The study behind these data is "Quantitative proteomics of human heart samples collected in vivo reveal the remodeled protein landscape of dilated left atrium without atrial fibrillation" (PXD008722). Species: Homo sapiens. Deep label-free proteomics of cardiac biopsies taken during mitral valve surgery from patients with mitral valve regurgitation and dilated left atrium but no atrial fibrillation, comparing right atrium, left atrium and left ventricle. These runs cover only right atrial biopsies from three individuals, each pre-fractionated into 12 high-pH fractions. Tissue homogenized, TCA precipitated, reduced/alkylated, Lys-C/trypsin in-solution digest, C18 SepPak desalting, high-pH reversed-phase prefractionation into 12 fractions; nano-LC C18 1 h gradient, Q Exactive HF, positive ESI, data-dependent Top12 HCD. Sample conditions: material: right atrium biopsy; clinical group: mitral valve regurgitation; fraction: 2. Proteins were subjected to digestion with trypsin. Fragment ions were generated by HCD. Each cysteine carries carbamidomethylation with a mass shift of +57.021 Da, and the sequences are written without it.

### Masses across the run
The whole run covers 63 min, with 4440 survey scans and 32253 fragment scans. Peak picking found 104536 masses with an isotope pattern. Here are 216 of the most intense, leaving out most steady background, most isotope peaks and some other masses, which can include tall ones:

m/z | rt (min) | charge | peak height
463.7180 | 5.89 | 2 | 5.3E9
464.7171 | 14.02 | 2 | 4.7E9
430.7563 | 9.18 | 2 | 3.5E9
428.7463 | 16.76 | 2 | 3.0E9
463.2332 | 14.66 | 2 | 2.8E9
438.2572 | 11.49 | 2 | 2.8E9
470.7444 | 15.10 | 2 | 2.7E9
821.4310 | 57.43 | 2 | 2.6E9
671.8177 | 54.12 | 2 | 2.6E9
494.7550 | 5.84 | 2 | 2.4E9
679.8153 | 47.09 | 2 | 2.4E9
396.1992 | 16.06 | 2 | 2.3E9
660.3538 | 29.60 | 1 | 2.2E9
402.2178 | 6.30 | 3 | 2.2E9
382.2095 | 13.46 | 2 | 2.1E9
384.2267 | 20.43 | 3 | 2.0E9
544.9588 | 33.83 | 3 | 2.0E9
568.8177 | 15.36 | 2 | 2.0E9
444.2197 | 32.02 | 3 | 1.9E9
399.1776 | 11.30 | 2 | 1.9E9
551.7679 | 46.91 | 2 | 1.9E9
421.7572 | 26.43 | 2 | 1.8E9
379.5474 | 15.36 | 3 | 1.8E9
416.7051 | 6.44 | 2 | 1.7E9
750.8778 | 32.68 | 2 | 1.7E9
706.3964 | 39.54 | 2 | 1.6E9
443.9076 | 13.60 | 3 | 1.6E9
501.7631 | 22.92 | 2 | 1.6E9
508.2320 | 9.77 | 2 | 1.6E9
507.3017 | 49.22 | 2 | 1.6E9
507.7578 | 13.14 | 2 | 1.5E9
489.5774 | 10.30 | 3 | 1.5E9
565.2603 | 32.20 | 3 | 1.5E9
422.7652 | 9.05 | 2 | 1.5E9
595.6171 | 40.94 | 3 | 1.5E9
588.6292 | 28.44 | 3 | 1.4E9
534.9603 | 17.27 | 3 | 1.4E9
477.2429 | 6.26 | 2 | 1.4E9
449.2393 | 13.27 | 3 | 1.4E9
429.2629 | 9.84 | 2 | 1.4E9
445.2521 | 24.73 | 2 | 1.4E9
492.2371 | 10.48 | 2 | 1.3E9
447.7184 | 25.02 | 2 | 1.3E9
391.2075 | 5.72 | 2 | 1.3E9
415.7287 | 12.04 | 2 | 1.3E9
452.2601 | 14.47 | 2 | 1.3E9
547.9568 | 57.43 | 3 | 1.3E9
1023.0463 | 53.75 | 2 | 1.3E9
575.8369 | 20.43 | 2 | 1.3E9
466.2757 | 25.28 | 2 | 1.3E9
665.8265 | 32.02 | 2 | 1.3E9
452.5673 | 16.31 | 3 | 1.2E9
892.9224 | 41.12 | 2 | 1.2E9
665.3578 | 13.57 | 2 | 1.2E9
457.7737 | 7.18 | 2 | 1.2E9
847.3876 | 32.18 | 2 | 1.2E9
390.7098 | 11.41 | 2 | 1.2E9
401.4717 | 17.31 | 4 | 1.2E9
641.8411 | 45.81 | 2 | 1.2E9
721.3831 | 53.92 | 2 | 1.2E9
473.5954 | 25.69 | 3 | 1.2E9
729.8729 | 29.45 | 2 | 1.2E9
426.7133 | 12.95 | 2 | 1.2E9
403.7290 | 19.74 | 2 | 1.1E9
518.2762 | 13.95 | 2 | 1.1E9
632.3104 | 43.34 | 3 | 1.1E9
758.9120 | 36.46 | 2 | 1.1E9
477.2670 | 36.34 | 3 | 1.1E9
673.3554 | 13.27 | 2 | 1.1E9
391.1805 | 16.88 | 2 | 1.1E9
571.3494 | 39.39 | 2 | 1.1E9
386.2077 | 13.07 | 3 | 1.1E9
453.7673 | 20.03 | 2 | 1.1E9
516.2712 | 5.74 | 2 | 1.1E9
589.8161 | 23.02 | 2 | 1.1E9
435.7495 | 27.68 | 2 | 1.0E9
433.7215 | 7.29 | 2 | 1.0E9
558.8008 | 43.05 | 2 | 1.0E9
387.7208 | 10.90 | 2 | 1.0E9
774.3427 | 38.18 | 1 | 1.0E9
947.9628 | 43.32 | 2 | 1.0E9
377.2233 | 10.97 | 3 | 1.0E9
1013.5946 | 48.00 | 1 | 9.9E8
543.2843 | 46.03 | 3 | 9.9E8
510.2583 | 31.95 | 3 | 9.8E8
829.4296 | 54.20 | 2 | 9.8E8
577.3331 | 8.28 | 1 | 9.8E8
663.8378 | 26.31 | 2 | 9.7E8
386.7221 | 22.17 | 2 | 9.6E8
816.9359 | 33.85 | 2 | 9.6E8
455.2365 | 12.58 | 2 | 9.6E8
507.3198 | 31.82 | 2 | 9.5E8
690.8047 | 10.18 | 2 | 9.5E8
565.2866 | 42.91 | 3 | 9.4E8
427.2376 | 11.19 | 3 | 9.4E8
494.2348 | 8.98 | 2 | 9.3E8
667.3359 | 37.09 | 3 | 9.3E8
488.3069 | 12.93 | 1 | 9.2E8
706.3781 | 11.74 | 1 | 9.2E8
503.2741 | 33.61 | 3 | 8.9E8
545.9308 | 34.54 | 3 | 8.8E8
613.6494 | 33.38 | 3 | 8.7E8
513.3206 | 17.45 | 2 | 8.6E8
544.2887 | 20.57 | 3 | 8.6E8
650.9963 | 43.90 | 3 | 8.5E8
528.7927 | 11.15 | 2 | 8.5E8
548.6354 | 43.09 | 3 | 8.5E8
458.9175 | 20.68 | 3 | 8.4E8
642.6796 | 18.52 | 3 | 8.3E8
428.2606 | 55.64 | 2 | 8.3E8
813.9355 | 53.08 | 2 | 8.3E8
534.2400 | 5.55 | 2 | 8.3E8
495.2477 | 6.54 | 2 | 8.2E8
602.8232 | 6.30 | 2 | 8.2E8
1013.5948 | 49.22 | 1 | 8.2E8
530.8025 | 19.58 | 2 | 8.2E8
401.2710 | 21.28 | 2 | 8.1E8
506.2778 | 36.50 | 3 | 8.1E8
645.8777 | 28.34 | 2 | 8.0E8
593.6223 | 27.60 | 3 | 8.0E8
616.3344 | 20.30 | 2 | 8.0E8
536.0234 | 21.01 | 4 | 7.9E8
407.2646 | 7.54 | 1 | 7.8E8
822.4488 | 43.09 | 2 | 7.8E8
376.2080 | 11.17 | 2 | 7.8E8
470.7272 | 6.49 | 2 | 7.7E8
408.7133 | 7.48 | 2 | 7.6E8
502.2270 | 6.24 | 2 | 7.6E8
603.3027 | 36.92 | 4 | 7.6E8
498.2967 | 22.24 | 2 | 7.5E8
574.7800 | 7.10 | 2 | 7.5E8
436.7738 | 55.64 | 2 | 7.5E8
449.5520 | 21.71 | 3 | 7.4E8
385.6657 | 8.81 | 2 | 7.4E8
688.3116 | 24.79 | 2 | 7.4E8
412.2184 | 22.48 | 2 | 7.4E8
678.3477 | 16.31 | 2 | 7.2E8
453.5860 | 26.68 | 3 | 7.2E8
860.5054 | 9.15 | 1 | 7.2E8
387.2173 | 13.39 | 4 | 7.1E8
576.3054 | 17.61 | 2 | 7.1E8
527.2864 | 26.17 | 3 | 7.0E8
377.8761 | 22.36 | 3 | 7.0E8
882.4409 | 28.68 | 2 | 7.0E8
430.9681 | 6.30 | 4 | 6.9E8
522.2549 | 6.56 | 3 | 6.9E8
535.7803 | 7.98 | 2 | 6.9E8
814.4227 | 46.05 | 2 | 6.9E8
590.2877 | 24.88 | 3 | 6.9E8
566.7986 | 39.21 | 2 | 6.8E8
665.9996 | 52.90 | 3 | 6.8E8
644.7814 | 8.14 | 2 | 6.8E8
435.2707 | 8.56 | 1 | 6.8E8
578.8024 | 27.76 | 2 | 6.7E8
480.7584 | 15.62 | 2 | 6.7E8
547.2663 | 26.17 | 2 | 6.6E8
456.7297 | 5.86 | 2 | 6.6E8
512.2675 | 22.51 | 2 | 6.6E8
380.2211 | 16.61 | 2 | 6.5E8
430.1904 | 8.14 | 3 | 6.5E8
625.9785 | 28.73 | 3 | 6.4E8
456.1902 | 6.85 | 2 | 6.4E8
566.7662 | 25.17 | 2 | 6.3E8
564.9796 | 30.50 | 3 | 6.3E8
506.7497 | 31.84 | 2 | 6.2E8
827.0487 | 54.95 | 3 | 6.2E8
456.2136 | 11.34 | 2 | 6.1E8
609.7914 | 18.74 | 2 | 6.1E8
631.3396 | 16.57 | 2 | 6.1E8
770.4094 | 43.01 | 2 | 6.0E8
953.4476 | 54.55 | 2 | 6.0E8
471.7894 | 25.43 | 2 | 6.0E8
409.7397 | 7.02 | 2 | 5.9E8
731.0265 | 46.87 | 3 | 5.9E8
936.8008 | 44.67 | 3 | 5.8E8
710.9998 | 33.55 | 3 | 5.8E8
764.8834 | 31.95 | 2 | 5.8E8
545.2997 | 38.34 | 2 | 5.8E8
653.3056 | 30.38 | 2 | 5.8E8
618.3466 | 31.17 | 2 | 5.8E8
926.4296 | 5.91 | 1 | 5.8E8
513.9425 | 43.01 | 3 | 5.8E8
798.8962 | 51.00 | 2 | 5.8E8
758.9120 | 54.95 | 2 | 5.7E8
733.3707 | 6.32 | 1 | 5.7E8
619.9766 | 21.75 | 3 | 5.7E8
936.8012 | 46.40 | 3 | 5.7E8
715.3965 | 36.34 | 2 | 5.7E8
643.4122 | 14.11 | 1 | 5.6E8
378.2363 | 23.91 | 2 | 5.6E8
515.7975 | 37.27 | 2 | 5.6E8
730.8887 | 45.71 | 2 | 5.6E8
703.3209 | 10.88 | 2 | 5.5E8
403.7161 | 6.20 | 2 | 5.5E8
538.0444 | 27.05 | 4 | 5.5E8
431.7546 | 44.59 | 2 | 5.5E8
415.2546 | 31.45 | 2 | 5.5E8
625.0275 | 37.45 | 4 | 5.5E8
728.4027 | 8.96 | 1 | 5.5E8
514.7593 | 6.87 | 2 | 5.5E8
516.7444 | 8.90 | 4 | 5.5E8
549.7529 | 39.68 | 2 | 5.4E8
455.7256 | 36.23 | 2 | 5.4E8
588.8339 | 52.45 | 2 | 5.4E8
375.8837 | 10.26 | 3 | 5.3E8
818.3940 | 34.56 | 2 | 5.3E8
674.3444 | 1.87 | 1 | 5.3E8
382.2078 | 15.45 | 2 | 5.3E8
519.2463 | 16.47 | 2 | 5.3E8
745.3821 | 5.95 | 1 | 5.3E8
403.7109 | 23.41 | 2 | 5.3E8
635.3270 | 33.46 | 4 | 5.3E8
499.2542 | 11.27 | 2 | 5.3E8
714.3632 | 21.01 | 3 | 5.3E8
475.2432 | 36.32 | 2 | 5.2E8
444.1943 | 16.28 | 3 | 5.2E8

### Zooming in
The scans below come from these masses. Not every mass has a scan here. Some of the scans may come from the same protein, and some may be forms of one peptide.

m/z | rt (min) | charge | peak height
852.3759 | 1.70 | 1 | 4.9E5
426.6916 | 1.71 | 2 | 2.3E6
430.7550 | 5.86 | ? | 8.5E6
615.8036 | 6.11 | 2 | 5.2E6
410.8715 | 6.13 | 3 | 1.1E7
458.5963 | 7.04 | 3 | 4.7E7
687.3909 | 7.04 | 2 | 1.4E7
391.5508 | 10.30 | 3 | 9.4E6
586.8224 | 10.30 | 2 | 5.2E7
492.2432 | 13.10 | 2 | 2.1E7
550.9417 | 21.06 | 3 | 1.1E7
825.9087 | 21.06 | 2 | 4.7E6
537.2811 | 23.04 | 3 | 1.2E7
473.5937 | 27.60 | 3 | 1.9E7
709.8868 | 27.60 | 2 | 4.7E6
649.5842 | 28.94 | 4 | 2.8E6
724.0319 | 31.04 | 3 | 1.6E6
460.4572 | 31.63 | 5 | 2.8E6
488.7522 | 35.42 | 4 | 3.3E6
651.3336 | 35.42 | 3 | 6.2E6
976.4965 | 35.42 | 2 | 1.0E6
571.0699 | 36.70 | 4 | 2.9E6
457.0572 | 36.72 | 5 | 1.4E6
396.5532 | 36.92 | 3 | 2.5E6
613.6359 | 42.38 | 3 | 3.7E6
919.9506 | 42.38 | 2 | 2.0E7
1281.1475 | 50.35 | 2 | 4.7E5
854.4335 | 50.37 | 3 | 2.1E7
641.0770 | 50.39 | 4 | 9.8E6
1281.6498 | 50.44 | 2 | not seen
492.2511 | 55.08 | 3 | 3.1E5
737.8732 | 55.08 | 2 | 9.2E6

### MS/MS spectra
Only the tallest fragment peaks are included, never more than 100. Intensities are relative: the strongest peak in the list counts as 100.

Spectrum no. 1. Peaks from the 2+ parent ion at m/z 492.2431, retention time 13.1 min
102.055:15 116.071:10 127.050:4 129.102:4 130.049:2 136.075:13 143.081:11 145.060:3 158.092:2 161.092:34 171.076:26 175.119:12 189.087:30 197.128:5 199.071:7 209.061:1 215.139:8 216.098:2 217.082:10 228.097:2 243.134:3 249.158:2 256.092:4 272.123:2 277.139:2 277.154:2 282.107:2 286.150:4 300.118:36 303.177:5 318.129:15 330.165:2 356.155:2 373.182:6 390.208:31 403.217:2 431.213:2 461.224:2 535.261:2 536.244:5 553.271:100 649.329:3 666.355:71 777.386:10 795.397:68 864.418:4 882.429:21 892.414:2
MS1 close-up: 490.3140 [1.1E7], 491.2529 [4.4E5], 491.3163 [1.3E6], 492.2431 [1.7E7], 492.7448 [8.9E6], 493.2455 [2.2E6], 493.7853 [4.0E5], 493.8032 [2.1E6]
Candidate sequences:
1) TSEIYSQR (confidence 0.99)
From: Nebulette (NEBL, O76041)
Assignments:
ion	m/z
y1	175.119
y2	303.177
y3	390.208
y4	553.271
y4²⁺	277.139
y5	666.355
y6	795.397
y7	882.429
b2	189.087
b3	318.129
b4	431.213
y1-NH3	158.092
y2-NH3	286.150
y3-NH3	373.182
y4-H2O	535.261
y4-NH3	536.244
y5-NH3	649.329
y6-H2O	777.386
y7-H2O	864.418
b2-H2O	171.076
b3-H2O	300.118
a2	161.092
a4	403.217
internal SE-H2O	199.071
internal EI-CO	215.139
internal SQ	216.098
internal SE	217.082
internal EI	243.134
internal IY-CO	249.158
internal IY	277.154
internal SEI	330.165
E immonium	102.055
Y immonium	136.075

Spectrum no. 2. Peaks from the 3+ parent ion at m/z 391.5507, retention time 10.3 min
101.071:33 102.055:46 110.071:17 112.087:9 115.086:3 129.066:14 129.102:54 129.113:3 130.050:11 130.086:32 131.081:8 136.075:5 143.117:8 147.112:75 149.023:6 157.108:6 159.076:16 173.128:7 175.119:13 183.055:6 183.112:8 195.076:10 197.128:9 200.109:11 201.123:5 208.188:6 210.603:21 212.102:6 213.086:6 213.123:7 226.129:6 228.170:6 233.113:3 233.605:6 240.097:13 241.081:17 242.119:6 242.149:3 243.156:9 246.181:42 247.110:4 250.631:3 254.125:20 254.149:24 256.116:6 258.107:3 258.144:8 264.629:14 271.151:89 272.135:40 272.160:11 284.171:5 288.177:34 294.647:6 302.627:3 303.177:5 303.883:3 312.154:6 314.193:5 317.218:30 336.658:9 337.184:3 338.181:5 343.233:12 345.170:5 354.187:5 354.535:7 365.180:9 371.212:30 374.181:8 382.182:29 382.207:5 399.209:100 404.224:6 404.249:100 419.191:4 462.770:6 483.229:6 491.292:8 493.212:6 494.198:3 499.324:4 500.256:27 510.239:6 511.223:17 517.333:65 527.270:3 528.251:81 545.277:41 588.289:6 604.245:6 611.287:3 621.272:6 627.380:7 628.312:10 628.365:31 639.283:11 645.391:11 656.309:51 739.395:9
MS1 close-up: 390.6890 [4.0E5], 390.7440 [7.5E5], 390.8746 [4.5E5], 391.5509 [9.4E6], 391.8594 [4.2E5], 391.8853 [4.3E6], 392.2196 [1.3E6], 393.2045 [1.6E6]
Candidate sequences:
1) RNQEQLSAVK (confidence 0.99)
From: Nebulette (NEBL, O76041)
Assignments:
ion	m/z
y1	147.112
y2	246.181
y3	317.218
y4	404.249
y5	517.333
y6	645.391
b2	271.151
b3	399.209
b3²⁺	200.109
b4	528.251
b4²⁺	264.629
b5	656.309
y1-H2O	129.102
y1-NH3	130.086
y2-H2O	228.170
y5-H2O	499.324
y6-H2O	627.380
y6-NH3	628.365
y6-H2O²⁺	314.193
y9-NH3²⁺	500.256
b2-NH3	254.125
b3-NH3	382.182
b4-H2O	510.239
b4-NH3	511.223
b4-NH3²⁺	256.116
b5-NH3	639.283
a1	129.113
a2	243.156
a3	371.212
a5	628.312
internal SA-CO	131.081
internal SA	159.076
internal LS-CO	173.128
internal LS-H2O	183.112
internal LS	201.123
internal QE-H2O	240.097
internal QL	242.149
internal LSA-H2O	254.149
internal QE	258.107
internal SAV	258.144
internal LSA	272.160
Q immonium	101.071
E immonium	102.055
R-NH3 immonium	112.087

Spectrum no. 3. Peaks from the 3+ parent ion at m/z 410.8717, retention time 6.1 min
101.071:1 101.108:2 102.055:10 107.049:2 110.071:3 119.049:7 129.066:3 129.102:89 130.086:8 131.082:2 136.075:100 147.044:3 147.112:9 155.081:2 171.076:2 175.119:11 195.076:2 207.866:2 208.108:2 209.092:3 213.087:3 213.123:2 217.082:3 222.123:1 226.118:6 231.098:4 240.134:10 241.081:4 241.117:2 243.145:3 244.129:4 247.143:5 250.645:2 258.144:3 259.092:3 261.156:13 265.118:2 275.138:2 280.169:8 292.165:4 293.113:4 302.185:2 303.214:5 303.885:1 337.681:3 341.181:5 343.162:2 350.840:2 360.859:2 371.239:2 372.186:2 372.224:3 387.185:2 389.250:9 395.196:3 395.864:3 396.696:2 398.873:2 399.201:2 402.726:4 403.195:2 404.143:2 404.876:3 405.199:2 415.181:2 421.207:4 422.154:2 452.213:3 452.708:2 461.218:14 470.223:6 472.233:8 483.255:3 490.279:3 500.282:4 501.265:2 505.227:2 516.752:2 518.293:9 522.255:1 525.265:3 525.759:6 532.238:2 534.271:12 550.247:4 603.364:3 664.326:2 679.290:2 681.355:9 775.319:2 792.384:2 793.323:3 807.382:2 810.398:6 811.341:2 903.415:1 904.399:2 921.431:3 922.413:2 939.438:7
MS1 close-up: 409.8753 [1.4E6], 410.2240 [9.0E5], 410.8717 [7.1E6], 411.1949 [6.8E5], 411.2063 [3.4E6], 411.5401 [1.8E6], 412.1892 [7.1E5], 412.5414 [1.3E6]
Candidate sequences:
1) YKEEYEKNK (confidence 0.99)
From: Nebulette (NEBL, O76041)
Assignments:
ion	m/z
y1	147.112
y2	261.156
y2²⁺	131.082
y3	389.250
y4	518.293
y5	681.355
y5²⁺	341.181
y6	810.398
y7	939.438
y7²⁺	470.223
y8²⁺	534.271
b2	292.165
b3	421.207
b4	550.247
y1-H2O	129.102
y1-NH3	130.086
y2-H2O	243.145
y2-NH3	244.129
y3-H2O	371.239
y3-NH3	372.224
y4-H2O	500.282
y4-NH3	501.265
y4-H2O²⁺	250.645
y5-NH3	664.326
y6-H2O	792.384
y6-H2O²⁺	396.696
y7-H2O	921.431
y7-NH3	922.413
y7-H2O²⁺	461.218
y8-H2O²⁺	525.265
y8-NH3²⁺	525.759
b2-NH3	275.138
b3-H2O	403.195
b4-H2O	532.238
a4	522.255
prec-NH3³⁺	405.199
internal EE-CO	231.098
internal KE-H2O	240.134
internal EE-H2O	241.081
internal KE	258.144
internal EE	259.092
internal EY-CO	265.118
internal EY	293.113
internal EKN	372.186
internal KEE	387.185
internal EEY-H2O	404.143
internal EEY	422.154
K immonium	101.108
E immonium	102.055
Y immonium	136.075

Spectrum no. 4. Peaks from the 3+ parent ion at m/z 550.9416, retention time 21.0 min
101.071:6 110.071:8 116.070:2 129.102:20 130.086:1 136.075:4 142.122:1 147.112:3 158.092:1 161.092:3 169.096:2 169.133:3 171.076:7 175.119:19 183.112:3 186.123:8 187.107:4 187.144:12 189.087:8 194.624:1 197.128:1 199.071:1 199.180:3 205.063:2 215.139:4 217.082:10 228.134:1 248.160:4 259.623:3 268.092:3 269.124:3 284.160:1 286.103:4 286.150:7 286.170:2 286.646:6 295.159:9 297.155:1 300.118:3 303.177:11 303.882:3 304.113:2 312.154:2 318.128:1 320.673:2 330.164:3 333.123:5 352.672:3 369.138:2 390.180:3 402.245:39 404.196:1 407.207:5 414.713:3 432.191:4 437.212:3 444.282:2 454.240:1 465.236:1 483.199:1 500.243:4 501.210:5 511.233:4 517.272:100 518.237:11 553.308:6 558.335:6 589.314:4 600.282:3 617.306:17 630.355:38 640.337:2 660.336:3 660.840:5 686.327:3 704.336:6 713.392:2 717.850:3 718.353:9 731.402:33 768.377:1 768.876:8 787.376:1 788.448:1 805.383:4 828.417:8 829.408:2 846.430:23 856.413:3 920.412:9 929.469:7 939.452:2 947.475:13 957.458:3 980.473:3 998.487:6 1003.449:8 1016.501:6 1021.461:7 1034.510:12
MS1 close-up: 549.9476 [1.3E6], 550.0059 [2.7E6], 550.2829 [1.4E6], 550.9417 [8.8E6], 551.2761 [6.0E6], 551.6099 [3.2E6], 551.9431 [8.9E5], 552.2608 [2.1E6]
Candidate sequences:
1) GKGM(+15.99)QVSTDTLDVQR (confidence 0.95)
From: Nebulette (NEBL, O76041)
Assignments:
ion	m/z
y1	175.119
y2	303.177
y3	402.245
y4	517.272
y5	630.355
y6	731.402
y7	846.430
y8	947.475
y9	1034.510
b2	186.123
b4	390.180
b5	518.237
b5²⁺	259.623
b6	617.306
b7	704.336
b7²⁺	352.672
b8	805.383
b9	920.412
b10	1021.461
b10²⁺	511.233
y1-NH3	158.092
y2-NH3	286.150
y4-NH3	500.243
y6-H2O	713.392
y7-H2O	828.417
y7-NH3	829.408
y7-H2O²⁺	414.713
y8-H2O	929.469
y8-H2O²⁺	465.236
y9-H2O	1016.501
b2-NH3	169.096
b5-CH4SO	454.240
b5-NH3	501.210
b6-CH4SO	553.308
b6-NH3	600.282
b7-CH4SO	640.337
b7-H2O	686.327
b8-H2O	787.376
b9-CH4SO	856.413
b10-CH4SO	957.458
b10-H2O	1003.449
a6	589.314
internal ST-CO	161.092
internal ST-H2O	171.076
internal VS	187.107
internal TL-CO	187.144
internal ST	189.087
internal TL-H2O	197.128
internal TD-H2O	199.071
internal GM(+15.99)	205.063
internal TL	215.139
internal TD	217.082
internal QV	228.134
internal STD-H2O	286.103
internal TDT-H2O	300.118
internal STD	304.113
internal DTL-H2O	312.154
internal TDT	318.128
internal DTL	330.164
internal GM(+15.99)Q	333.123
internal GM(+15.99)QV	432.191
Q immonium	101.071

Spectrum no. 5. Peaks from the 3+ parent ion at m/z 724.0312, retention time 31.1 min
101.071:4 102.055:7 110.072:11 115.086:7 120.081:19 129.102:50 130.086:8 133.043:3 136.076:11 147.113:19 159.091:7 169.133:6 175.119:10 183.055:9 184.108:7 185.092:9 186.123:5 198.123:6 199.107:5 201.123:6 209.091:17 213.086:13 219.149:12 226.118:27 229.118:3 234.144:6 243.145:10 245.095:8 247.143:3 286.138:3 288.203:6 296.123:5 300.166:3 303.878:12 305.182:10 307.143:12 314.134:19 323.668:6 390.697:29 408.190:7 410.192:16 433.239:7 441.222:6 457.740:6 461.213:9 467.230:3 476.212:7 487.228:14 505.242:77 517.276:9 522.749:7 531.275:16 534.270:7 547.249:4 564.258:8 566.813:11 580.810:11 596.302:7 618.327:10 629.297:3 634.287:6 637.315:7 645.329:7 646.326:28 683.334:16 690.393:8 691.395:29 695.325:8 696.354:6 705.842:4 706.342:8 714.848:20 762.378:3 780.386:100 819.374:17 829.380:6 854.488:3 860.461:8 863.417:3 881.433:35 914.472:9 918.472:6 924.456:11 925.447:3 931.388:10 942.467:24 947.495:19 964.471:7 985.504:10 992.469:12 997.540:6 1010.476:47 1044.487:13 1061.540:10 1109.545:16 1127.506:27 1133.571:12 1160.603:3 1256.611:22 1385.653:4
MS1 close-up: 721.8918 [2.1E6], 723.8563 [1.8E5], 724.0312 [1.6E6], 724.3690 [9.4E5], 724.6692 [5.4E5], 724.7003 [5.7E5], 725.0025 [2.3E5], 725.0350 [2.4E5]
Candidate sequences:
1) NKGKPM(+15.99)LEFVETPSYQASK (confidence 0.99)
From: Nebulette (NEBL, O76041)
Assignments:
ion	m/z
y1	147.113
y2	234.144
y3	305.182
y4	433.239
y5	596.302
y6	683.334
y7	780.386
y7²⁺	390.697
y8	881.433
y8²⁺	441.222
y9	1010.476
y10	1109.545
y11	1256.611
y12	1385.653
y17²⁺	964.471
b2	243.145
b3	300.166
b8	914.472
b8²⁺	457.740
b9	1061.540
b9²⁺	531.275
b10	1160.603
b10²⁺	580.810
b11²⁺	645.329
y1-H2O	129.102
y1-NH3	130.086
y7-H2O	762.378
y8-H2O	863.417
y9-H2O	992.469
b2-NH3	226.118
b9-CH4SO	997.540
b16-H2O²⁺	924.456
internal TPS	286.138
internal PSYQ	476.212
internal PSYQA	547.249
internal PM(+15.99)LEF	634.287
Q immonium	101.071
E immonium	102.055
F immonium	120.081
Y immonium	136.076

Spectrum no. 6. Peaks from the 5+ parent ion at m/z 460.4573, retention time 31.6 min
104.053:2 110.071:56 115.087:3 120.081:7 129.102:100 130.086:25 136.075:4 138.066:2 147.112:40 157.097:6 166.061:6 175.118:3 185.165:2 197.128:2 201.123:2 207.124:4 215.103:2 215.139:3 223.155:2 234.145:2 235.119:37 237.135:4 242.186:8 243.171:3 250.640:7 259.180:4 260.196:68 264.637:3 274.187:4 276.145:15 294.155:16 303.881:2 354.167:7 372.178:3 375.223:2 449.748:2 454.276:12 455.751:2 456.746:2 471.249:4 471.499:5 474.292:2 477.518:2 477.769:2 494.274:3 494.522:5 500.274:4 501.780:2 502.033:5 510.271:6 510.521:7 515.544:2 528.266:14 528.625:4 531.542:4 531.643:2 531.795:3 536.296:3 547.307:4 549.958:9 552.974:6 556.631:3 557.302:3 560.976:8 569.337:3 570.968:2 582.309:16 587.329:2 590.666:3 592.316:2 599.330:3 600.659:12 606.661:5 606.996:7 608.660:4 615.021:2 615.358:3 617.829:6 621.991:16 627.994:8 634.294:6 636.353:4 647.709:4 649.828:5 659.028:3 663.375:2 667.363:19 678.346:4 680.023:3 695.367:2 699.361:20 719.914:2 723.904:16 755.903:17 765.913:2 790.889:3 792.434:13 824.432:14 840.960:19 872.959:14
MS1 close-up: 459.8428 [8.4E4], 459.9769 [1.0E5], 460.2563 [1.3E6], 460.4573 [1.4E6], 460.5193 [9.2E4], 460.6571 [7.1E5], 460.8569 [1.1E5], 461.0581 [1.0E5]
Candidate sequences:
1) GVHPHIVEM(+15.99)DRRPGIIVDLK with an M+1 precursor (confidence 0.65)
2) GVHPHIVEMDRRP(+15.99)GIIVDLK with an M+1 precursor (confidence 0.35)
From: Nebulette (NEBL, O76041)
Assignments, assuming the first:
ion	m/z
y1	147.112
y2	260.196
y3	375.223
y4	474.292
y14³⁺	552.974
y15³⁺	590.666
y16³⁺	636.353
b2	157.097
b3	294.155
b5	528.266
b5²⁺	264.637
b15³⁺	570.968
b16³⁺	608.660
b18³⁺	680.023
y1-NH3	130.086
y2-H2O	242.186
y2-NH3	243.171
b3-H2O	276.145
b14-NH3²⁺	790.889
a2	129.102
a5	500.274
internal HP-CO	207.124
internal VD	215.103
internal HP	235.119
internal VH	237.135
internal HPH	372.178
internal VHPH	471.249
M immonium	104.053
H immonium	110.071

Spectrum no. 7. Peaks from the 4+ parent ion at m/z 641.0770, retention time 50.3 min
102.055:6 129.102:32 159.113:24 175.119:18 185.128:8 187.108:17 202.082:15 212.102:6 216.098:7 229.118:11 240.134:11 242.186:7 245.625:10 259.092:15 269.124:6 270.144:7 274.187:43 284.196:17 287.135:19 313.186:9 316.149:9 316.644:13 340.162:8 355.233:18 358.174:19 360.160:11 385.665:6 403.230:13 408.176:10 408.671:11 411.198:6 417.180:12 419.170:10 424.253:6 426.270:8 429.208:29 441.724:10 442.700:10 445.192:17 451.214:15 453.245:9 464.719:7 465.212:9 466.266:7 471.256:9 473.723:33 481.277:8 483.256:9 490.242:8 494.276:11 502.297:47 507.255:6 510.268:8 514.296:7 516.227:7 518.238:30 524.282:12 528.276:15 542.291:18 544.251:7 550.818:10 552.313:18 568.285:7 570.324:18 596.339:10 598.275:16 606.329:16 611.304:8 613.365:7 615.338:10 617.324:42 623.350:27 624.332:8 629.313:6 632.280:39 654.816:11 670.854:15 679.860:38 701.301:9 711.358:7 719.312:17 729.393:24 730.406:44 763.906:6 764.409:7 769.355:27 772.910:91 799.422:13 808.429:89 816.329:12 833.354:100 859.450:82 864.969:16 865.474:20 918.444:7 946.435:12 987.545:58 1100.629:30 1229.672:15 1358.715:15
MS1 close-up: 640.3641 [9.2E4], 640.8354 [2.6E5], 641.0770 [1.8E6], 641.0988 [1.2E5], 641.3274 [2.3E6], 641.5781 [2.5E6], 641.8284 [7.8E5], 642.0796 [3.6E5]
Candidate sequences:
1) DRM(+15.99)VNSNLASVEELKEIDVEVR (confidence 0.99)
From: Pyruvate dehydrogenase E1 component subunit alpha, somatic form, mitochondrial (PDHA1, P08559)
Assignments:
ion	m/z
y1	175.119
y2	274.187
y3	403.230
y4	502.297
y5	617.324
y6	730.406
y7	859.450
y8	987.545
y8²⁺	494.276
y9	1100.629
y9²⁺	550.818
y10	1229.672
y10²⁺	615.338
y11	1358.715
y11²⁺	679.860
y12²⁺	729.393
y13²⁺	772.910
y14²⁺	808.429
y15²⁺	864.969
b3	419.170
b4	518.238
b5	632.280
b5²⁺	316.644
b6	719.312
b6²⁺	360.160
b7	833.354
b7²⁺	417.180
b8	946.435
b8²⁺	473.723
b15³⁺	568.285
b16³⁺	611.304
y10-H2O²⁺	606.329
y11-H2O²⁺	670.854
y13-H2O²⁺	763.906
y14-H2O²⁺	799.422
b6-H2O	701.301
b7-CH4SO	769.355
b7-NH3	816.329
b7-H2O²⁺	408.176
b7-NH3²⁺	408.671
b8-H2O²⁺	464.719
b8-NH3²⁺	465.212
a4	490.242
a8	918.444
internal SV-CO	159.113
internal LA	185.128
internal SV	187.108
internal NS	202.082
internal VE	229.118
internal LK	242.186
internal EE	259.092
internal SVE	316.149
internal NSNL	429.208
internal SVEE	445.192
E immonium	102.055
y13-H2O²⁺ M+1	764.409
y15²⁺ M+1	865.474

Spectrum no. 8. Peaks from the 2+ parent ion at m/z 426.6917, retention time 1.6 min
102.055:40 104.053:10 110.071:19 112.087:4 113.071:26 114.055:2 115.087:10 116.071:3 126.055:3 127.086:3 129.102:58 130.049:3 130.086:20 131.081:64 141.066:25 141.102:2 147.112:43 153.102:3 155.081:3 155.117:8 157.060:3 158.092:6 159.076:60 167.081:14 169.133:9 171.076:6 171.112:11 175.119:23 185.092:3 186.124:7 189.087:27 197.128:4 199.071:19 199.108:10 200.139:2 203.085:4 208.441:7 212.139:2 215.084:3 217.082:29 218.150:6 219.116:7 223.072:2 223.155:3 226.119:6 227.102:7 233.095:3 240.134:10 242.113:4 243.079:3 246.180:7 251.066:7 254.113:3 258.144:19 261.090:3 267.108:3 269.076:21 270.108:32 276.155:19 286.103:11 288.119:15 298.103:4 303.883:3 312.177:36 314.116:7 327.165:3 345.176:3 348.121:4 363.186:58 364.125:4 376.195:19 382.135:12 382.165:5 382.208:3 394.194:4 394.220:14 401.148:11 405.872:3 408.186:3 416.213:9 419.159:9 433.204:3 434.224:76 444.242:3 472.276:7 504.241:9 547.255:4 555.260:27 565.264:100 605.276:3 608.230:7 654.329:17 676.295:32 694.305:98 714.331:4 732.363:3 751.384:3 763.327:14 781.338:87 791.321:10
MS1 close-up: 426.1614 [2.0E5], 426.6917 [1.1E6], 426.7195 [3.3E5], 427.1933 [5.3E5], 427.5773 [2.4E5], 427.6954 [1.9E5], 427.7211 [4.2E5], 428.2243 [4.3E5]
Candidate sequences:
1) ASEMASEK (confidence 0.99)
From: Nebulette (NEBL, O76041)
Assignments:
ion	m/z
y1	147.112
y2	276.155
y3	363.186
y4	434.224
y5	565.264
y6	694.305
y7	781.338
b2	159.076
b3	288.119
b4	419.159
y1-H2O	129.102
y1-NH3	130.086
y2-H2O	258.144
y3-H2O	345.176
y4-H2O	416.213
y5-H2O	547.255
y6-H2O	676.295
y7-H2O	763.327
y7-H2O²⁺	382.165
b2-H2O	141.066
b3-H2O	270.108
b4-H2O	401.148
a2	131.081
internal SE-CO	189.087
internal SE-H2O	199.071
internal MA	203.085
internal SE	217.082
internal EM-CO	233.095
internal EM-H2O	243.079
internal EM	261.090
internal SEM	348.121
E immonium	102.055
M immonium	104.053

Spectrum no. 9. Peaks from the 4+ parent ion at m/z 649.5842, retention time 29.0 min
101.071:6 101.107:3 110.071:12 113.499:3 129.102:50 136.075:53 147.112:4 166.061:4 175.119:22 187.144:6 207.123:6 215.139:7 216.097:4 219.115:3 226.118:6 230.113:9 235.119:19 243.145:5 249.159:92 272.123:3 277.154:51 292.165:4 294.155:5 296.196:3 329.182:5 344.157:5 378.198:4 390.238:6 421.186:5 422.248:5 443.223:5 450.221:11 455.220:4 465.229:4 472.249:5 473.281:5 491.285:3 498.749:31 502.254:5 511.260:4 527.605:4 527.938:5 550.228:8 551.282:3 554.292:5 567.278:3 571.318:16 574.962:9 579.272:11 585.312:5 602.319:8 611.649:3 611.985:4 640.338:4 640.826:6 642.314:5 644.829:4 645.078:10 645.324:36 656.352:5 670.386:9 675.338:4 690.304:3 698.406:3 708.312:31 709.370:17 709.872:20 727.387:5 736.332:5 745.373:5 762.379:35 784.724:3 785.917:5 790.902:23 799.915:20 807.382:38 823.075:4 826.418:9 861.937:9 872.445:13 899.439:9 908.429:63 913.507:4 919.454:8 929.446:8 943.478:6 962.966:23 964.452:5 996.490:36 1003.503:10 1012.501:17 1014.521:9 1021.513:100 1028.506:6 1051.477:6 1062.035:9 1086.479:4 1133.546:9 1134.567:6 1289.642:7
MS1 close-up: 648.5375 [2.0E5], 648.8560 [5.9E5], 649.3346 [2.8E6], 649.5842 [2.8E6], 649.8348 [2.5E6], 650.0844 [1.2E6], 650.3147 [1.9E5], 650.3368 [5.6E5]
Candidate sequences:
1) KNTQVVSDAAYKGVHPHIVEMDR with an M+1 precursor (confidence 0.99)
From: Nebulette (NEBL, O76041)
Assignments:
ion	m/z
y1	175.119
y3	421.186
y4	550.228
y6	762.379
y7	899.439
y7²⁺	450.221
y8	996.490
y8²⁺	498.749
y9	1133.546
y9²⁺	567.278
y11	1289.642
y11²⁺	645.324
y12²⁺	709.370
y13²⁺	790.902
y13³⁺	527.605
y14²⁺	826.418
y14³⁺	551.282
y15²⁺	861.937
y15³⁺	574.962
y16²⁺	919.454
y17²⁺	962.966
y17³⁺	642.314
y18²⁺	1012.501
y18³⁺	675.338
y19²⁺	1062.035
y21³⁺	784.724
b2	243.145
b4	472.249
b5	571.318
b6	670.386
b8	872.445
b9	943.478
b10	1014.521
b15²⁺	799.915
b17³⁺	611.649
y18-H2O²⁺	1003.503
b2-NH3	226.118
b4-NH3	455.220
b5-NH3	554.292
b5-H2O²⁺	277.154
a1	101.107
prec-H2O⁴⁺	644.829
prec-NH3⁴⁺	645.078
internal HP-CO	207.123
internal NT	216.097
internal TQ	230.113
internal HP	235.119
internal YK	292.165
internal GVH	294.155
internal TQV	329.182
internal NTQ	344.157
internal KGVH	422.248
internal NTQV	443.223
Q immonium	101.071
H immonium	110.071
Y immonium	136.075
y13³⁺ M+1	527.938
b17³⁺ M+1	611.985
y12²⁺ M+1	709.872

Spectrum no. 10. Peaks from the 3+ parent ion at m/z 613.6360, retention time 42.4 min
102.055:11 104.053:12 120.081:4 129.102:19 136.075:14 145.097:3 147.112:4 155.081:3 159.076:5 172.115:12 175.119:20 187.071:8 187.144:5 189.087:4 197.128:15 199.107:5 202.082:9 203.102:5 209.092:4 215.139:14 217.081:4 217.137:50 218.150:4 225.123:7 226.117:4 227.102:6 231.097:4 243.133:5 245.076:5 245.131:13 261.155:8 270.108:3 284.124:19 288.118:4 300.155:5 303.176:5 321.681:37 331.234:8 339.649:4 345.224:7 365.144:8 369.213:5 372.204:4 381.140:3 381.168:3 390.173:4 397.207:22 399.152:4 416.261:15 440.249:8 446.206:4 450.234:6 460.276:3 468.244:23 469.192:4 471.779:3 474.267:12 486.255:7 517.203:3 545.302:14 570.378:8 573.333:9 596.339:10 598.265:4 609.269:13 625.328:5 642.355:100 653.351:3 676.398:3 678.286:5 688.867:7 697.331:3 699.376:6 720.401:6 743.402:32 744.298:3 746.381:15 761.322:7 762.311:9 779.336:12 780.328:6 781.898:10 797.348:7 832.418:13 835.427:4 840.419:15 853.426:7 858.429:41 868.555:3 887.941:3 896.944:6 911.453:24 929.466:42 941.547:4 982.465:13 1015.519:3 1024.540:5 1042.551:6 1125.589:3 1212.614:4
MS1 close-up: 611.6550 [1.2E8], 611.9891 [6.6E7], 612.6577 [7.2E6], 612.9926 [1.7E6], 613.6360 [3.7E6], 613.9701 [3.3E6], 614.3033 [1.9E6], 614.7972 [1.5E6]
Candidate sequences:
1) MLSNYSTIADTPEIQR (confidence 0.99)
From: Nebulette (NEBL, O76041)
Assignments:
ion	m/z
y1	175.119
y2	303.176
y3	416.261
y4	545.302
y5	642.355
y5²⁺	321.681
y6	743.402
y6²⁺	372.204
y7	858.429
y8	929.466
y9	1042.551
b2	245.131
b4	446.206
b5	609.269
b7	797.348
y5-NH3	625.328
y7-H2O	840.419
y8-H2O	911.453
y9-H2O	1024.540
y10-H2O	1125.589
y11-H2O	1212.614
b6-H2O	678.286
b7-H2O	779.336
b7-NH3	780.328
a2	217.137
internal AD-CO	159.076
internal AD	187.071
internal TI-CO	187.144
internal ST	189.087
internal TI-H2O	197.128
internal TP	199.107
internal SN	202.082
internal PE-H2O	209.092
internal TI	215.139
internal DT	217.081
internal EI-H2O	225.123
internal PE	227.102
internal EI	243.133
internal ADT-H2O	270.108
internal ADT	288.118
internal IAD	300.155
internal SNY	365.144
internal PEIQ	468.244
E immonium	102.055
M immonium	104.053
Y immonium	136.075

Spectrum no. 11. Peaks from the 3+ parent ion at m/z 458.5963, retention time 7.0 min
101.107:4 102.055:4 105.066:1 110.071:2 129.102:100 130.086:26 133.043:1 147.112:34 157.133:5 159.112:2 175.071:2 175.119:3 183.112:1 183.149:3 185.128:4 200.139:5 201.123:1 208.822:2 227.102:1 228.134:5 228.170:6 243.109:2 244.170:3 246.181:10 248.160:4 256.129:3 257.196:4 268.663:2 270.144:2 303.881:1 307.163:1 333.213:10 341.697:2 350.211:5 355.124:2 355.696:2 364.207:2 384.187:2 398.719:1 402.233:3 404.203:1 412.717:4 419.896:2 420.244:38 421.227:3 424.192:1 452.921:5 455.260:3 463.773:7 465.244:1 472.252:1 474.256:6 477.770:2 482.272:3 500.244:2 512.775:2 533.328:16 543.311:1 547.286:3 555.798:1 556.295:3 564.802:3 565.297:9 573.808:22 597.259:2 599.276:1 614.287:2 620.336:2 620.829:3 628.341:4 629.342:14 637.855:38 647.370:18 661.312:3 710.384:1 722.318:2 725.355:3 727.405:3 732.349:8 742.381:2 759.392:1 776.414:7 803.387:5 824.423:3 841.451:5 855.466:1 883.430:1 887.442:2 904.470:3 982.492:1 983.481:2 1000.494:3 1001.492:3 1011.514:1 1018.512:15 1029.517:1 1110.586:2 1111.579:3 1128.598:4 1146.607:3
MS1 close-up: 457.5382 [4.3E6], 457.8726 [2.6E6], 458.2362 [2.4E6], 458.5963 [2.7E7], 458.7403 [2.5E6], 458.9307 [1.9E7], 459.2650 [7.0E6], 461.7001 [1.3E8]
Candidate sequences:
1) VKKNQENISSVK (confidence 0.99)
From: Nebulette (NEBL, O76041)
Assignments:
ion	m/z
y1	147.112
y2	246.181
y3	333.213
y4	420.244
y5	533.328
y6	647.370
y7	776.414
y8	904.470
y9	1018.512
y10	1146.607
y10²⁺	573.808
y11²⁺	637.855
b2	228.170
b6	727.405
b6²⁺	364.207
b7	841.451
b7²⁺	421.227
b8²⁺	477.770
b10	1128.598
b10²⁺	564.802
y1-H2O	129.102
y1-NH3	130.086
y4-H2O	402.233
y7-NH3	759.392
y8-NH3	887.442
y9-H2O	1000.494
y9-NH3	1001.492
y10-NH3²⁺	565.297
y11-NH3²⁺	629.342
b6-NH3	710.384
b6-NH3²⁺	355.696
b7-NH3	824.423
b7-NH3²⁺	412.717
b9-NH3²⁺	512.775
b10-H2O	1110.586
b10-NH3	1111.579
b10-H2O²⁺	555.798
prec-NH3³⁺	452.921
internal SS	175.071
internal IS-H2O	183.112
internal NI-CO	200.139
internal IS	201.123
internal NI	228.134
internal NQ	243.109
internal KK	257.196
internal KNQE	500.244
K immonium	101.107
E immonium	102.055

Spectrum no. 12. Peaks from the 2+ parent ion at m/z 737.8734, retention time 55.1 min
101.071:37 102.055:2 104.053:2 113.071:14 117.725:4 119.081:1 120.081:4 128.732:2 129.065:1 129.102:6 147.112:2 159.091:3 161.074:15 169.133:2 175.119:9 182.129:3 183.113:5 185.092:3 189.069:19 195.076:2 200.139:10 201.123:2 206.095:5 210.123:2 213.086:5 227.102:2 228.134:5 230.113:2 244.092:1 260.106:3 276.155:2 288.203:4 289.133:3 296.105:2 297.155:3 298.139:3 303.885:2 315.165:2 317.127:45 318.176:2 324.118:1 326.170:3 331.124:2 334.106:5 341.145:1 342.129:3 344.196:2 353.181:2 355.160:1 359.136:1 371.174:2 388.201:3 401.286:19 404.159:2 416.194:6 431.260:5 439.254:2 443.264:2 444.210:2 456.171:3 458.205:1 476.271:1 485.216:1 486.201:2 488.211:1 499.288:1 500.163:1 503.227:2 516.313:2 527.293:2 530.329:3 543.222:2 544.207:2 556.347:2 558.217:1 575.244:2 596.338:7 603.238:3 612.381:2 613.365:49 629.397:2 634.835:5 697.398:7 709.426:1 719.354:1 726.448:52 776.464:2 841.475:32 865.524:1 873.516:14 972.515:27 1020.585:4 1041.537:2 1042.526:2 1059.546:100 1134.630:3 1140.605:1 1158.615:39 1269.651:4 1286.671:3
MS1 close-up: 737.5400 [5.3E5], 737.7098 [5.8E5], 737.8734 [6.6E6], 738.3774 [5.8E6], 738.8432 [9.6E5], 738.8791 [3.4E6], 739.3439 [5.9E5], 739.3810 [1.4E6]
Candidate sequences:
1) GMQVSMDIPDILR (confidence 0.99)
From: Nebulette (NEBL, O76041)
Assignments:
ion	m/z
y1	175.119
y2	288.203
y3	401.286
y4	516.313
y5	613.365
y6	726.448
y7	841.475
y8	972.515
y9	1059.546
y10	1158.615
y11	1286.671
b2	189.069
b3	317.127
b4	416.194
b5	503.227
y4-NH3	499.288
y5-NH3	596.338
y6-NH3	709.426
y9-H2O	1041.537
y9-NH3	1042.526
y10-H2O	1140.605
y11-NH3	1269.651
y11-H2O²⁺	634.835
b5-H2O	485.216
b5-NH3	486.201
a2	161.074
a3	289.133
a4	388.201
internal PD-CO	185.092
internal QV-CO	200.139
internal PD	213.086
internal QV	228.134
internal MQ	260.106
internal QVS-H2O	297.155
internal QVS	315.165
internal DIP	326.170
internal SMD	334.106
internal IPDI	439.254
Q immonium	101.071
M immonium	104.053

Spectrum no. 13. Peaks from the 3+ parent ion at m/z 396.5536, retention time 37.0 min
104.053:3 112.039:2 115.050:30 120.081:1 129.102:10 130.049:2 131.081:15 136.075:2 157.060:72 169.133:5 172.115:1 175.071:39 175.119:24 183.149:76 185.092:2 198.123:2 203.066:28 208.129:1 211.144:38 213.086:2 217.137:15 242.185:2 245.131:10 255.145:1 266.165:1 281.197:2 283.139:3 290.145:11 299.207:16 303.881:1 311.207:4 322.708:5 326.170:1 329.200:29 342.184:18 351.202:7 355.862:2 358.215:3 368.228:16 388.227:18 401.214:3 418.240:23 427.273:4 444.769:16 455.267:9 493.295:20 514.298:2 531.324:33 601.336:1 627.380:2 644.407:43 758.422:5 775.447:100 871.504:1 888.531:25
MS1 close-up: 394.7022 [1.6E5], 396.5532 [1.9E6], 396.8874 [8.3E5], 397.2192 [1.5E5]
Candidate sequences:
1) SDPIMLLKDR (confidence 0.99)
From: Pyruvate dehydrogenase E1 component subunit alpha, somatic form, mitochondrial (PDHA1, P08559)
Assignments:
ion	m/z
y1	175.119
y2	290.145
y3	418.240
y4	531.324
y4²⁺	266.165
y5	644.407
y5²⁺	322.708
y6	775.447
y6²⁺	388.227
y7	888.531
y7²⁺	444.769
y8²⁺	493.295
y8³⁺	329.200
b2	203.066
y3-NH3	401.214
y4-NH3	514.298
y5-NH3	627.380
y6-NH3	758.422
y7-NH3	871.504
a2	175.071
internal PI-CO	183.149
internal DP-CO	185.092
internal PI	211.144
internal DP	213.086
internal IM-CO	217.137
internal LK	242.185
internal IM	245.131
internal DPI	326.170
internal PIM	342.184
internal IML	358.215
internal PIML	455.267
M immonium	104.053

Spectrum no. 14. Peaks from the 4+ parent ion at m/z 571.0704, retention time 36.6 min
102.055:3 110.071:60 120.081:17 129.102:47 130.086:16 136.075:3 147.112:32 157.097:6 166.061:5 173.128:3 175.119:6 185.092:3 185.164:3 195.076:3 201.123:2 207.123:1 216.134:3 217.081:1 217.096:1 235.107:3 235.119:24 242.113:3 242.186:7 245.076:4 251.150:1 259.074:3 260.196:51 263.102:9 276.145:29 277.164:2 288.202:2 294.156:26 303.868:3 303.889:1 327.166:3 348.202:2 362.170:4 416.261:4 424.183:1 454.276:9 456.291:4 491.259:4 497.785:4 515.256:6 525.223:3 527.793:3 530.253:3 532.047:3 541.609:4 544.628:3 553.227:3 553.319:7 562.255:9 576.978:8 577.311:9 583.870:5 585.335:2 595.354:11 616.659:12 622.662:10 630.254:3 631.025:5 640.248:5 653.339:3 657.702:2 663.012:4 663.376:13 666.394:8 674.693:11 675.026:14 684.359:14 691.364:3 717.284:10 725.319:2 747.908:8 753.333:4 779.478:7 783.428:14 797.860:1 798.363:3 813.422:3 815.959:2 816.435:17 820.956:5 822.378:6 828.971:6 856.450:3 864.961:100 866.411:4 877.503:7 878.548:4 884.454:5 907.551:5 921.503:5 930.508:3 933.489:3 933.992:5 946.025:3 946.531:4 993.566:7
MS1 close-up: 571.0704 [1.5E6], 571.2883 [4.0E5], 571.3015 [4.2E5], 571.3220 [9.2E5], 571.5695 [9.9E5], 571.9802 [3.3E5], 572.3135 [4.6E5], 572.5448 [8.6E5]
Candidate sequences:
1) GVHPHIVEMDRRPGIIVDLK (confidence 0.90)
From: Nebulette (NEBL, O76041)
Assignments:
ion	m/z
y1	147.112
y2	260.196
y10²⁺	583.870
y14²⁺	820.956
y15²⁺	877.503
y15³⁺	585.335
y16²⁺	946.025
y16³⁺	631.025
y17³⁺	663.376
y17⁴⁺	497.785
y18⁴⁺	532.047
b2	157.097
b3	294.156
b18³⁺	674.693
y1-NH3	130.086
y2-H2O	242.186
b3-H2O	276.145
a2	129.102
internal PHI	348.202
E immonium	102.055
H immonium	110.071
b18³⁺ M+1	675.026
y16²⁺ M+1	946.531
Apparently also in the isolation window: SPGVM(+15.99)DNPLVMHQLR/3 at m/z 570.62, with y1 175.119, b2 185.092, b3 242.113, y2 288.202, y3 416.261, y4 553.319, y5 684.359, b7 717.284, y6 783.428, y8 993.566

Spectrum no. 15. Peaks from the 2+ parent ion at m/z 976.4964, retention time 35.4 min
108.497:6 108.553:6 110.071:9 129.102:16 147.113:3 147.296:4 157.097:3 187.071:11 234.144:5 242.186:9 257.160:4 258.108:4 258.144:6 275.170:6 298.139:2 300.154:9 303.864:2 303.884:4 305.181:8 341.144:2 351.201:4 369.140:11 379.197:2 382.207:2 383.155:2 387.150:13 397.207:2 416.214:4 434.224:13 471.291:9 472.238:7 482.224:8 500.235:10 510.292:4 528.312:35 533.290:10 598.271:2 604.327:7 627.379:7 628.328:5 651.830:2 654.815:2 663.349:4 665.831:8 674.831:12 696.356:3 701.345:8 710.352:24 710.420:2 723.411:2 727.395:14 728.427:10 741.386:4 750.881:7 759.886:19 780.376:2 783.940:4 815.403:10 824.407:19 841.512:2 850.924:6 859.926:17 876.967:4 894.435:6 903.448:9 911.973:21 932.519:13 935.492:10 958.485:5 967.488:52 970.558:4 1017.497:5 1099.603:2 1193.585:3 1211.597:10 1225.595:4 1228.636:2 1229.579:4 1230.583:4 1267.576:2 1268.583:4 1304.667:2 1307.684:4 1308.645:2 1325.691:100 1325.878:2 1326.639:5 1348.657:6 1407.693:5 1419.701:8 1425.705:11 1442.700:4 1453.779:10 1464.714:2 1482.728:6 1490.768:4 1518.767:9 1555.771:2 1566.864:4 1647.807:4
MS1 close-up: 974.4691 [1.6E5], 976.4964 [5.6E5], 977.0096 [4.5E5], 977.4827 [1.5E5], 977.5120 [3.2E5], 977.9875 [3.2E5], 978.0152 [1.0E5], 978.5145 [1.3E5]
Candidate sequences:
1) EPAVIGRPDFEHAVEASK (confidence 0.99)
From: Nebulette (NEBL, O76041)
Assignments:
ion	m/z
y1	147.113
y2	234.144
y3	305.181
y4	434.224
y5	533.290
y6	604.327
y7	741.386
y9	1017.497
y11	1229.579
y13	1442.700
y14	1555.771
y17²⁺	911.973
b3	298.139
b4	397.207
b5	510.292
b7	723.411
b9	935.492
b11	1211.597
b12	1348.657
b12²⁺	674.831
b13	1419.701
b13²⁺	710.352
b14	1518.767
b14²⁺	759.886
b15	1647.807
b15²⁺	824.407
b16²⁺	859.926
b17²⁺	903.448
y1-H2O	129.102
y4-H2O	416.214
b4-H2O	379.197
b11-H2O	1193.585
b12-H2O²⁺	665.831
b13-H2O²⁺	701.345
b14-H2O²⁺	750.881
b15-H2O²⁺	815.403
b16-H2O²⁺	850.924
b17-H2O²⁺	894.435
a14	1490.768
prec-H2O²⁺	967.488
internal AVE	300.154
H immonium	110.071
y11 M+1	1230.583

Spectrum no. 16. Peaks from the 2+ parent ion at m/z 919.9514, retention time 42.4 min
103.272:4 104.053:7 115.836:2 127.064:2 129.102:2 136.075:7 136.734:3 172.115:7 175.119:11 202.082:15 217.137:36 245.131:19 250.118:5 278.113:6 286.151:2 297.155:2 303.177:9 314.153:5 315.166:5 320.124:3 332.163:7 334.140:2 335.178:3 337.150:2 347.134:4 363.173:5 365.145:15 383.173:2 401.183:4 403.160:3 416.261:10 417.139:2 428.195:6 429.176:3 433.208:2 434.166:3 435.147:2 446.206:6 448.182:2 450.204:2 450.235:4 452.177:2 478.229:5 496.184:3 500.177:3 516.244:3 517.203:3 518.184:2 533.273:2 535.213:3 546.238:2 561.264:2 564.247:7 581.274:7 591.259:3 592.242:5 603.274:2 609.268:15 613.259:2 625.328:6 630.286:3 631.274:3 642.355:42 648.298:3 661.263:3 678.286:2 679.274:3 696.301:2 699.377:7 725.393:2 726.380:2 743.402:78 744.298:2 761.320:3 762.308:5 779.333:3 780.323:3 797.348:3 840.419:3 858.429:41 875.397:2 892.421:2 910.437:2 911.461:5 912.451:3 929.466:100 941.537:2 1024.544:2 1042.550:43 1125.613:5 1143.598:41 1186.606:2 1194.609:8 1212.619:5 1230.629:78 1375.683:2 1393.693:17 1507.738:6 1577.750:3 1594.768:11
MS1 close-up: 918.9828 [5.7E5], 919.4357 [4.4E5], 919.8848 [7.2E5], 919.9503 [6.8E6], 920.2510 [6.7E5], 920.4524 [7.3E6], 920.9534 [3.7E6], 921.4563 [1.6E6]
Same neutral mass as scan 10, in a different charge state and at about the same time. The peaks in common include that scan's y1, y2, y3, y5, y6, y7, y8 and y9.
Candidate sequences:
1) MLSNYSTIADTPEIQR (confidence 0.99)
From: Nebulette (NEBL, O76041)
Assignments:
ion	m/z
y1	175.119
y2	303.177
y3	416.261
y5	642.355
y6	743.402
y7	858.429
y8	929.466
y9	1042.550
y10	1143.598
y11	1230.629
y12	1393.693
y13	1507.738
y14	1594.768
b2	245.131
b3	332.163
b4	446.206
b5	609.268
b6	696.301
b7	797.348
b8	910.437
y2-NH3	286.151
y5-NH3	625.328
y6-H2O	725.393
y6-NH3	726.380
y7-H2O	840.419
y8-H2O	911.461
y9-H2O	1024.544
y11-H2O	1212.619
y12-H2O	1375.683
y14-NH3	1577.750
b3-H2O	314.153
b4-H2O	428.195
b4-NH3	429.176
b5-H2O	591.259
b5-NH3	592.242
b6-H2O	678.286
b6-NH3	679.274
b7-H2O	779.333
b7-NH3	780.323
b8-H2O	892.421
a2	217.137
a5	581.274
internal SN	202.082
internal NY-CO	250.118
internal NY	278.113
internal LSN-H2O	297.155
internal LSN	315.166
internal SNY-H2O	347.134
internal SNY	365.145
internal SNYS	452.177
internal LSNY	478.229
M immonium	104.053
Y immonium	136.075

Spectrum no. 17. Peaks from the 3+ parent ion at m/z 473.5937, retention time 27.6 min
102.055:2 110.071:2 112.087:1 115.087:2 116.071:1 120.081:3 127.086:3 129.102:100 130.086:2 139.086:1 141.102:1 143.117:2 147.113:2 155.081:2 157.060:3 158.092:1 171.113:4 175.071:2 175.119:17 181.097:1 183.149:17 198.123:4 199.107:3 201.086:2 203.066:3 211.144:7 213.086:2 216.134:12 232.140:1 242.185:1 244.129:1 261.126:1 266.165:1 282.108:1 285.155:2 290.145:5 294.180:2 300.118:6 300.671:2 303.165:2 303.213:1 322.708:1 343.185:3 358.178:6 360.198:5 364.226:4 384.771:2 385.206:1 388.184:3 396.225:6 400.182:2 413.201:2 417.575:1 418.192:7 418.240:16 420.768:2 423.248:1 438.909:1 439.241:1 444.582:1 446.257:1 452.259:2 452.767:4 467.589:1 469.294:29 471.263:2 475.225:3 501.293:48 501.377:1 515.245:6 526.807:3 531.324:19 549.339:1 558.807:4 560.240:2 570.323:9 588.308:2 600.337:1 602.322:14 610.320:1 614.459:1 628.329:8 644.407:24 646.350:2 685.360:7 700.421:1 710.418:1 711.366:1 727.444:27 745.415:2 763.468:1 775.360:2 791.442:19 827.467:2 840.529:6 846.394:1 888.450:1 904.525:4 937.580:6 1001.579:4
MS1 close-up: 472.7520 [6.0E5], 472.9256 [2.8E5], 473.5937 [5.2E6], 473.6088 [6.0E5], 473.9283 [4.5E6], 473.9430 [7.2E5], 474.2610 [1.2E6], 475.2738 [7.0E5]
Relative to scan 13, this peptide measures about 231.12 Da heavier. Shared peaks include that scan's y1, y2, y3, y4, y4²⁺, y5 and y5²⁺.
Candidate sequences:
1) SKSDPIM(+15.99)LLKDR (confidence 0.99)
From: Pyruvate dehydrogenase E1 component subunit alpha, somatic form, mitochondrial (PDHA1, P08559)
Assignments:
ion	m/z
y1	175.119
y2	290.145
y3	418.240
y4	531.324
y4²⁺	266.165
y5	644.407
y5²⁺	322.708
y6	791.442
y6²⁺	396.225
y7	904.525
y7²⁺	452.767
y8	1001.579
y8²⁺	501.293
y9²⁺	558.807
y10²⁺	602.322
y11³⁺	444.582
b2	216.134
b3	303.165
b4	418.192
b5	515.245
b6	628.329
b7	775.360
b7²⁺	388.184
b8	888.450
y1-NH3	158.092
y6-CH4SO	727.444
y6-CH4SO²⁺	364.226
y7-CH4SO	840.529
y7-CH4SO²⁺	420.768
y8-CH4SO	937.580
y8-CH4SO²⁺	469.294
y9-CH4SO²⁺	526.807
y10-CH4SO²⁺	570.323
b2-H2O	198.123
b2-NH3	199.107
b3-H2O	285.155
b4-H2O	400.182
b4-NH3²⁺	201.086
b6-H2O	610.320
b7-CH4SO	711.366
a6	600.337
prec-CH4SO³⁺	452.259
prec-H2O³⁺	467.589
internal SD-CO	175.071
internal PI-CO	183.149
internal SD	203.066
internal PI	211.144
internal DP	213.086
internal LK	242.185
internal KD	244.129
internal IM(+15.99)	261.126
internal SDP-H2O	282.108
internal SDP	300.118
internal PIM(+15.99)	358.178
internal SDPI	413.201
internal PIM(+15.99)L	471.263
R-NH3 immonium	112.087

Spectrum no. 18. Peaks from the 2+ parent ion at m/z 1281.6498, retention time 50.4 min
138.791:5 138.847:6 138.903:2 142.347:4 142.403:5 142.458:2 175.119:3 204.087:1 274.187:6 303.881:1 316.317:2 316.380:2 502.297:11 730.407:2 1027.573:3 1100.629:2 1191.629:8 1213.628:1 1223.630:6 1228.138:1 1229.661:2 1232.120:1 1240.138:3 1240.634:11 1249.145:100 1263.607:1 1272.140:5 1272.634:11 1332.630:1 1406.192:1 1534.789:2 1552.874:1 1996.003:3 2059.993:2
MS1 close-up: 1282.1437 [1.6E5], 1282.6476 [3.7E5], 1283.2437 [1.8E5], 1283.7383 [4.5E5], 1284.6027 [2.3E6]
Candidate sequences:
1) DRM(+15.99)VNSNLASVEELKEIDVEVR with an M+1 precursor (confidence 0.90)
From: Pyruvate dehydrogenase E1 component subunit alpha, somatic form, mitochondrial (PDHA1, P08559)
Assignments:
ion	m/z
y1	175.119
y2	274.187
y4	502.297
y6	730.407
y9	1100.629
y10	1229.661
y21²⁺	1223.630
b12	1332.630
b18	2059.993
y21-CH4SO²⁺	1191.629
b18-CH4SO	1996.003
prec-CH4SO²⁺	1249.145
prec-H2O²⁺	1272.140
prec-NH3²⁺	1272.634

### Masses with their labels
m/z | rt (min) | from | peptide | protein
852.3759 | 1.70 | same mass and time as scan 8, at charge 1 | ASEMASEK | NEBL
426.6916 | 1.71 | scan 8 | ASEMASEK | NEBL
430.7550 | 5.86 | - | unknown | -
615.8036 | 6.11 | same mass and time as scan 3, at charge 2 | YKEEYEKNK | NEBL
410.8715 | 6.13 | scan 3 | YKEEYEKNK | NEBL
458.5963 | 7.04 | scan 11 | VKKNQENISSVK | NEBL
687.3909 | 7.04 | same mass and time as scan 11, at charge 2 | VKKNQENISSVK | NEBL
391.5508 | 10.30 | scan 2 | RNQEQLSAVK | NEBL
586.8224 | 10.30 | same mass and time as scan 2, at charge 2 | RNQEQLSAVK | NEBL
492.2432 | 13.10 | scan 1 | TSEIYSQR | NEBL
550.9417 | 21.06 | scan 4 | GKGM(+15.99)QVSTDTLDVQR | NEBL
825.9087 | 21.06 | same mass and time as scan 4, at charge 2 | GKGM(+15.99)QVSTDTLDVQR | NEBL
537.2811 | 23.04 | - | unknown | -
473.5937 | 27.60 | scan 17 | SKSDPIM(+15.99)LLKDR | PDHA1
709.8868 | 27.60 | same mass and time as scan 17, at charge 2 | SKSDPIM(+15.99)LLKDR | PDHA1
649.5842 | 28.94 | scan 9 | KNTQVVSDAAYKGVHPHIVEMDR with an M+1 precursor | NEBL
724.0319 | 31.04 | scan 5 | NKGKPM(+15.99)LEFVETPSYQASK | NEBL
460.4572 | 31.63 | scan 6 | GVHPHIVEM(+15.99)DRRPGIIVDLK with an M+1 precursor (site uncertain) | NEBL
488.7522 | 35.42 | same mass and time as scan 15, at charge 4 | EPAVIGRPDFEHAVEASK | NEBL
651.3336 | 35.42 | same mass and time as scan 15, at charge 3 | EPAVIGRPDFEHAVEASK | NEBL
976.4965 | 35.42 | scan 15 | EPAVIGRPDFEHAVEASK | NEBL
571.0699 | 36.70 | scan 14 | GVHPHIVEMDRRPGIIVDLK | NEBL
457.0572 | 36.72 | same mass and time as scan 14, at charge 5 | GVHPHIVEMDRRPGIIVDLK | NEBL
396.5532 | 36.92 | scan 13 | SDPIMLLKDR | PDHA1
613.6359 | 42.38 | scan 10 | MLSNYSTIADTPEIQR | NEBL
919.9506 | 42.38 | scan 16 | MLSNYSTIADTPEIQR | NEBL
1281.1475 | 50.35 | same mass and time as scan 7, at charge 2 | DRM(+15.99)VNSNLASVEELKEIDVEVR | PDHA1
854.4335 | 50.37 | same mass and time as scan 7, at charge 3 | DRM(+15.99)VNSNLASVEELKEIDVEVR | PDHA1
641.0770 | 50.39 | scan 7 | DRM(+15.99)VNSNLASVEELKEIDVEVR | PDHA1
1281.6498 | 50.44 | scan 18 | DRM(+15.99)VNSNLASVEELKEIDVEVR with an M+1 precursor | PDHA1
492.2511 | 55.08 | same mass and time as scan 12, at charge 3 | GMQVSMDIPDILR | NEBL
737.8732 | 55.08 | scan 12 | GMQVSMDIPDILR | NEBL

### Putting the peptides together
- Scans 1, 2, 3, 4, 5, 6, 8, 9, 10, 11, 12, 14, 15 and 16: 12 peptides of Nebulette (NEBL, O76041). These scans cover residues 207-224, 339-364, 440-447, 496-510, 535-547, 551-558, 567-582, 678-687, 738-749 and 811-842 of its 1014 residues.
- Scans 7, 13, 17 and 18: 3 peptides of Pyruvate dehydrogenase E1 component subunit alpha, somatic form, mitochondrial (PDHA1, P08559). These scans cover residues 312-343 of its 390 residues.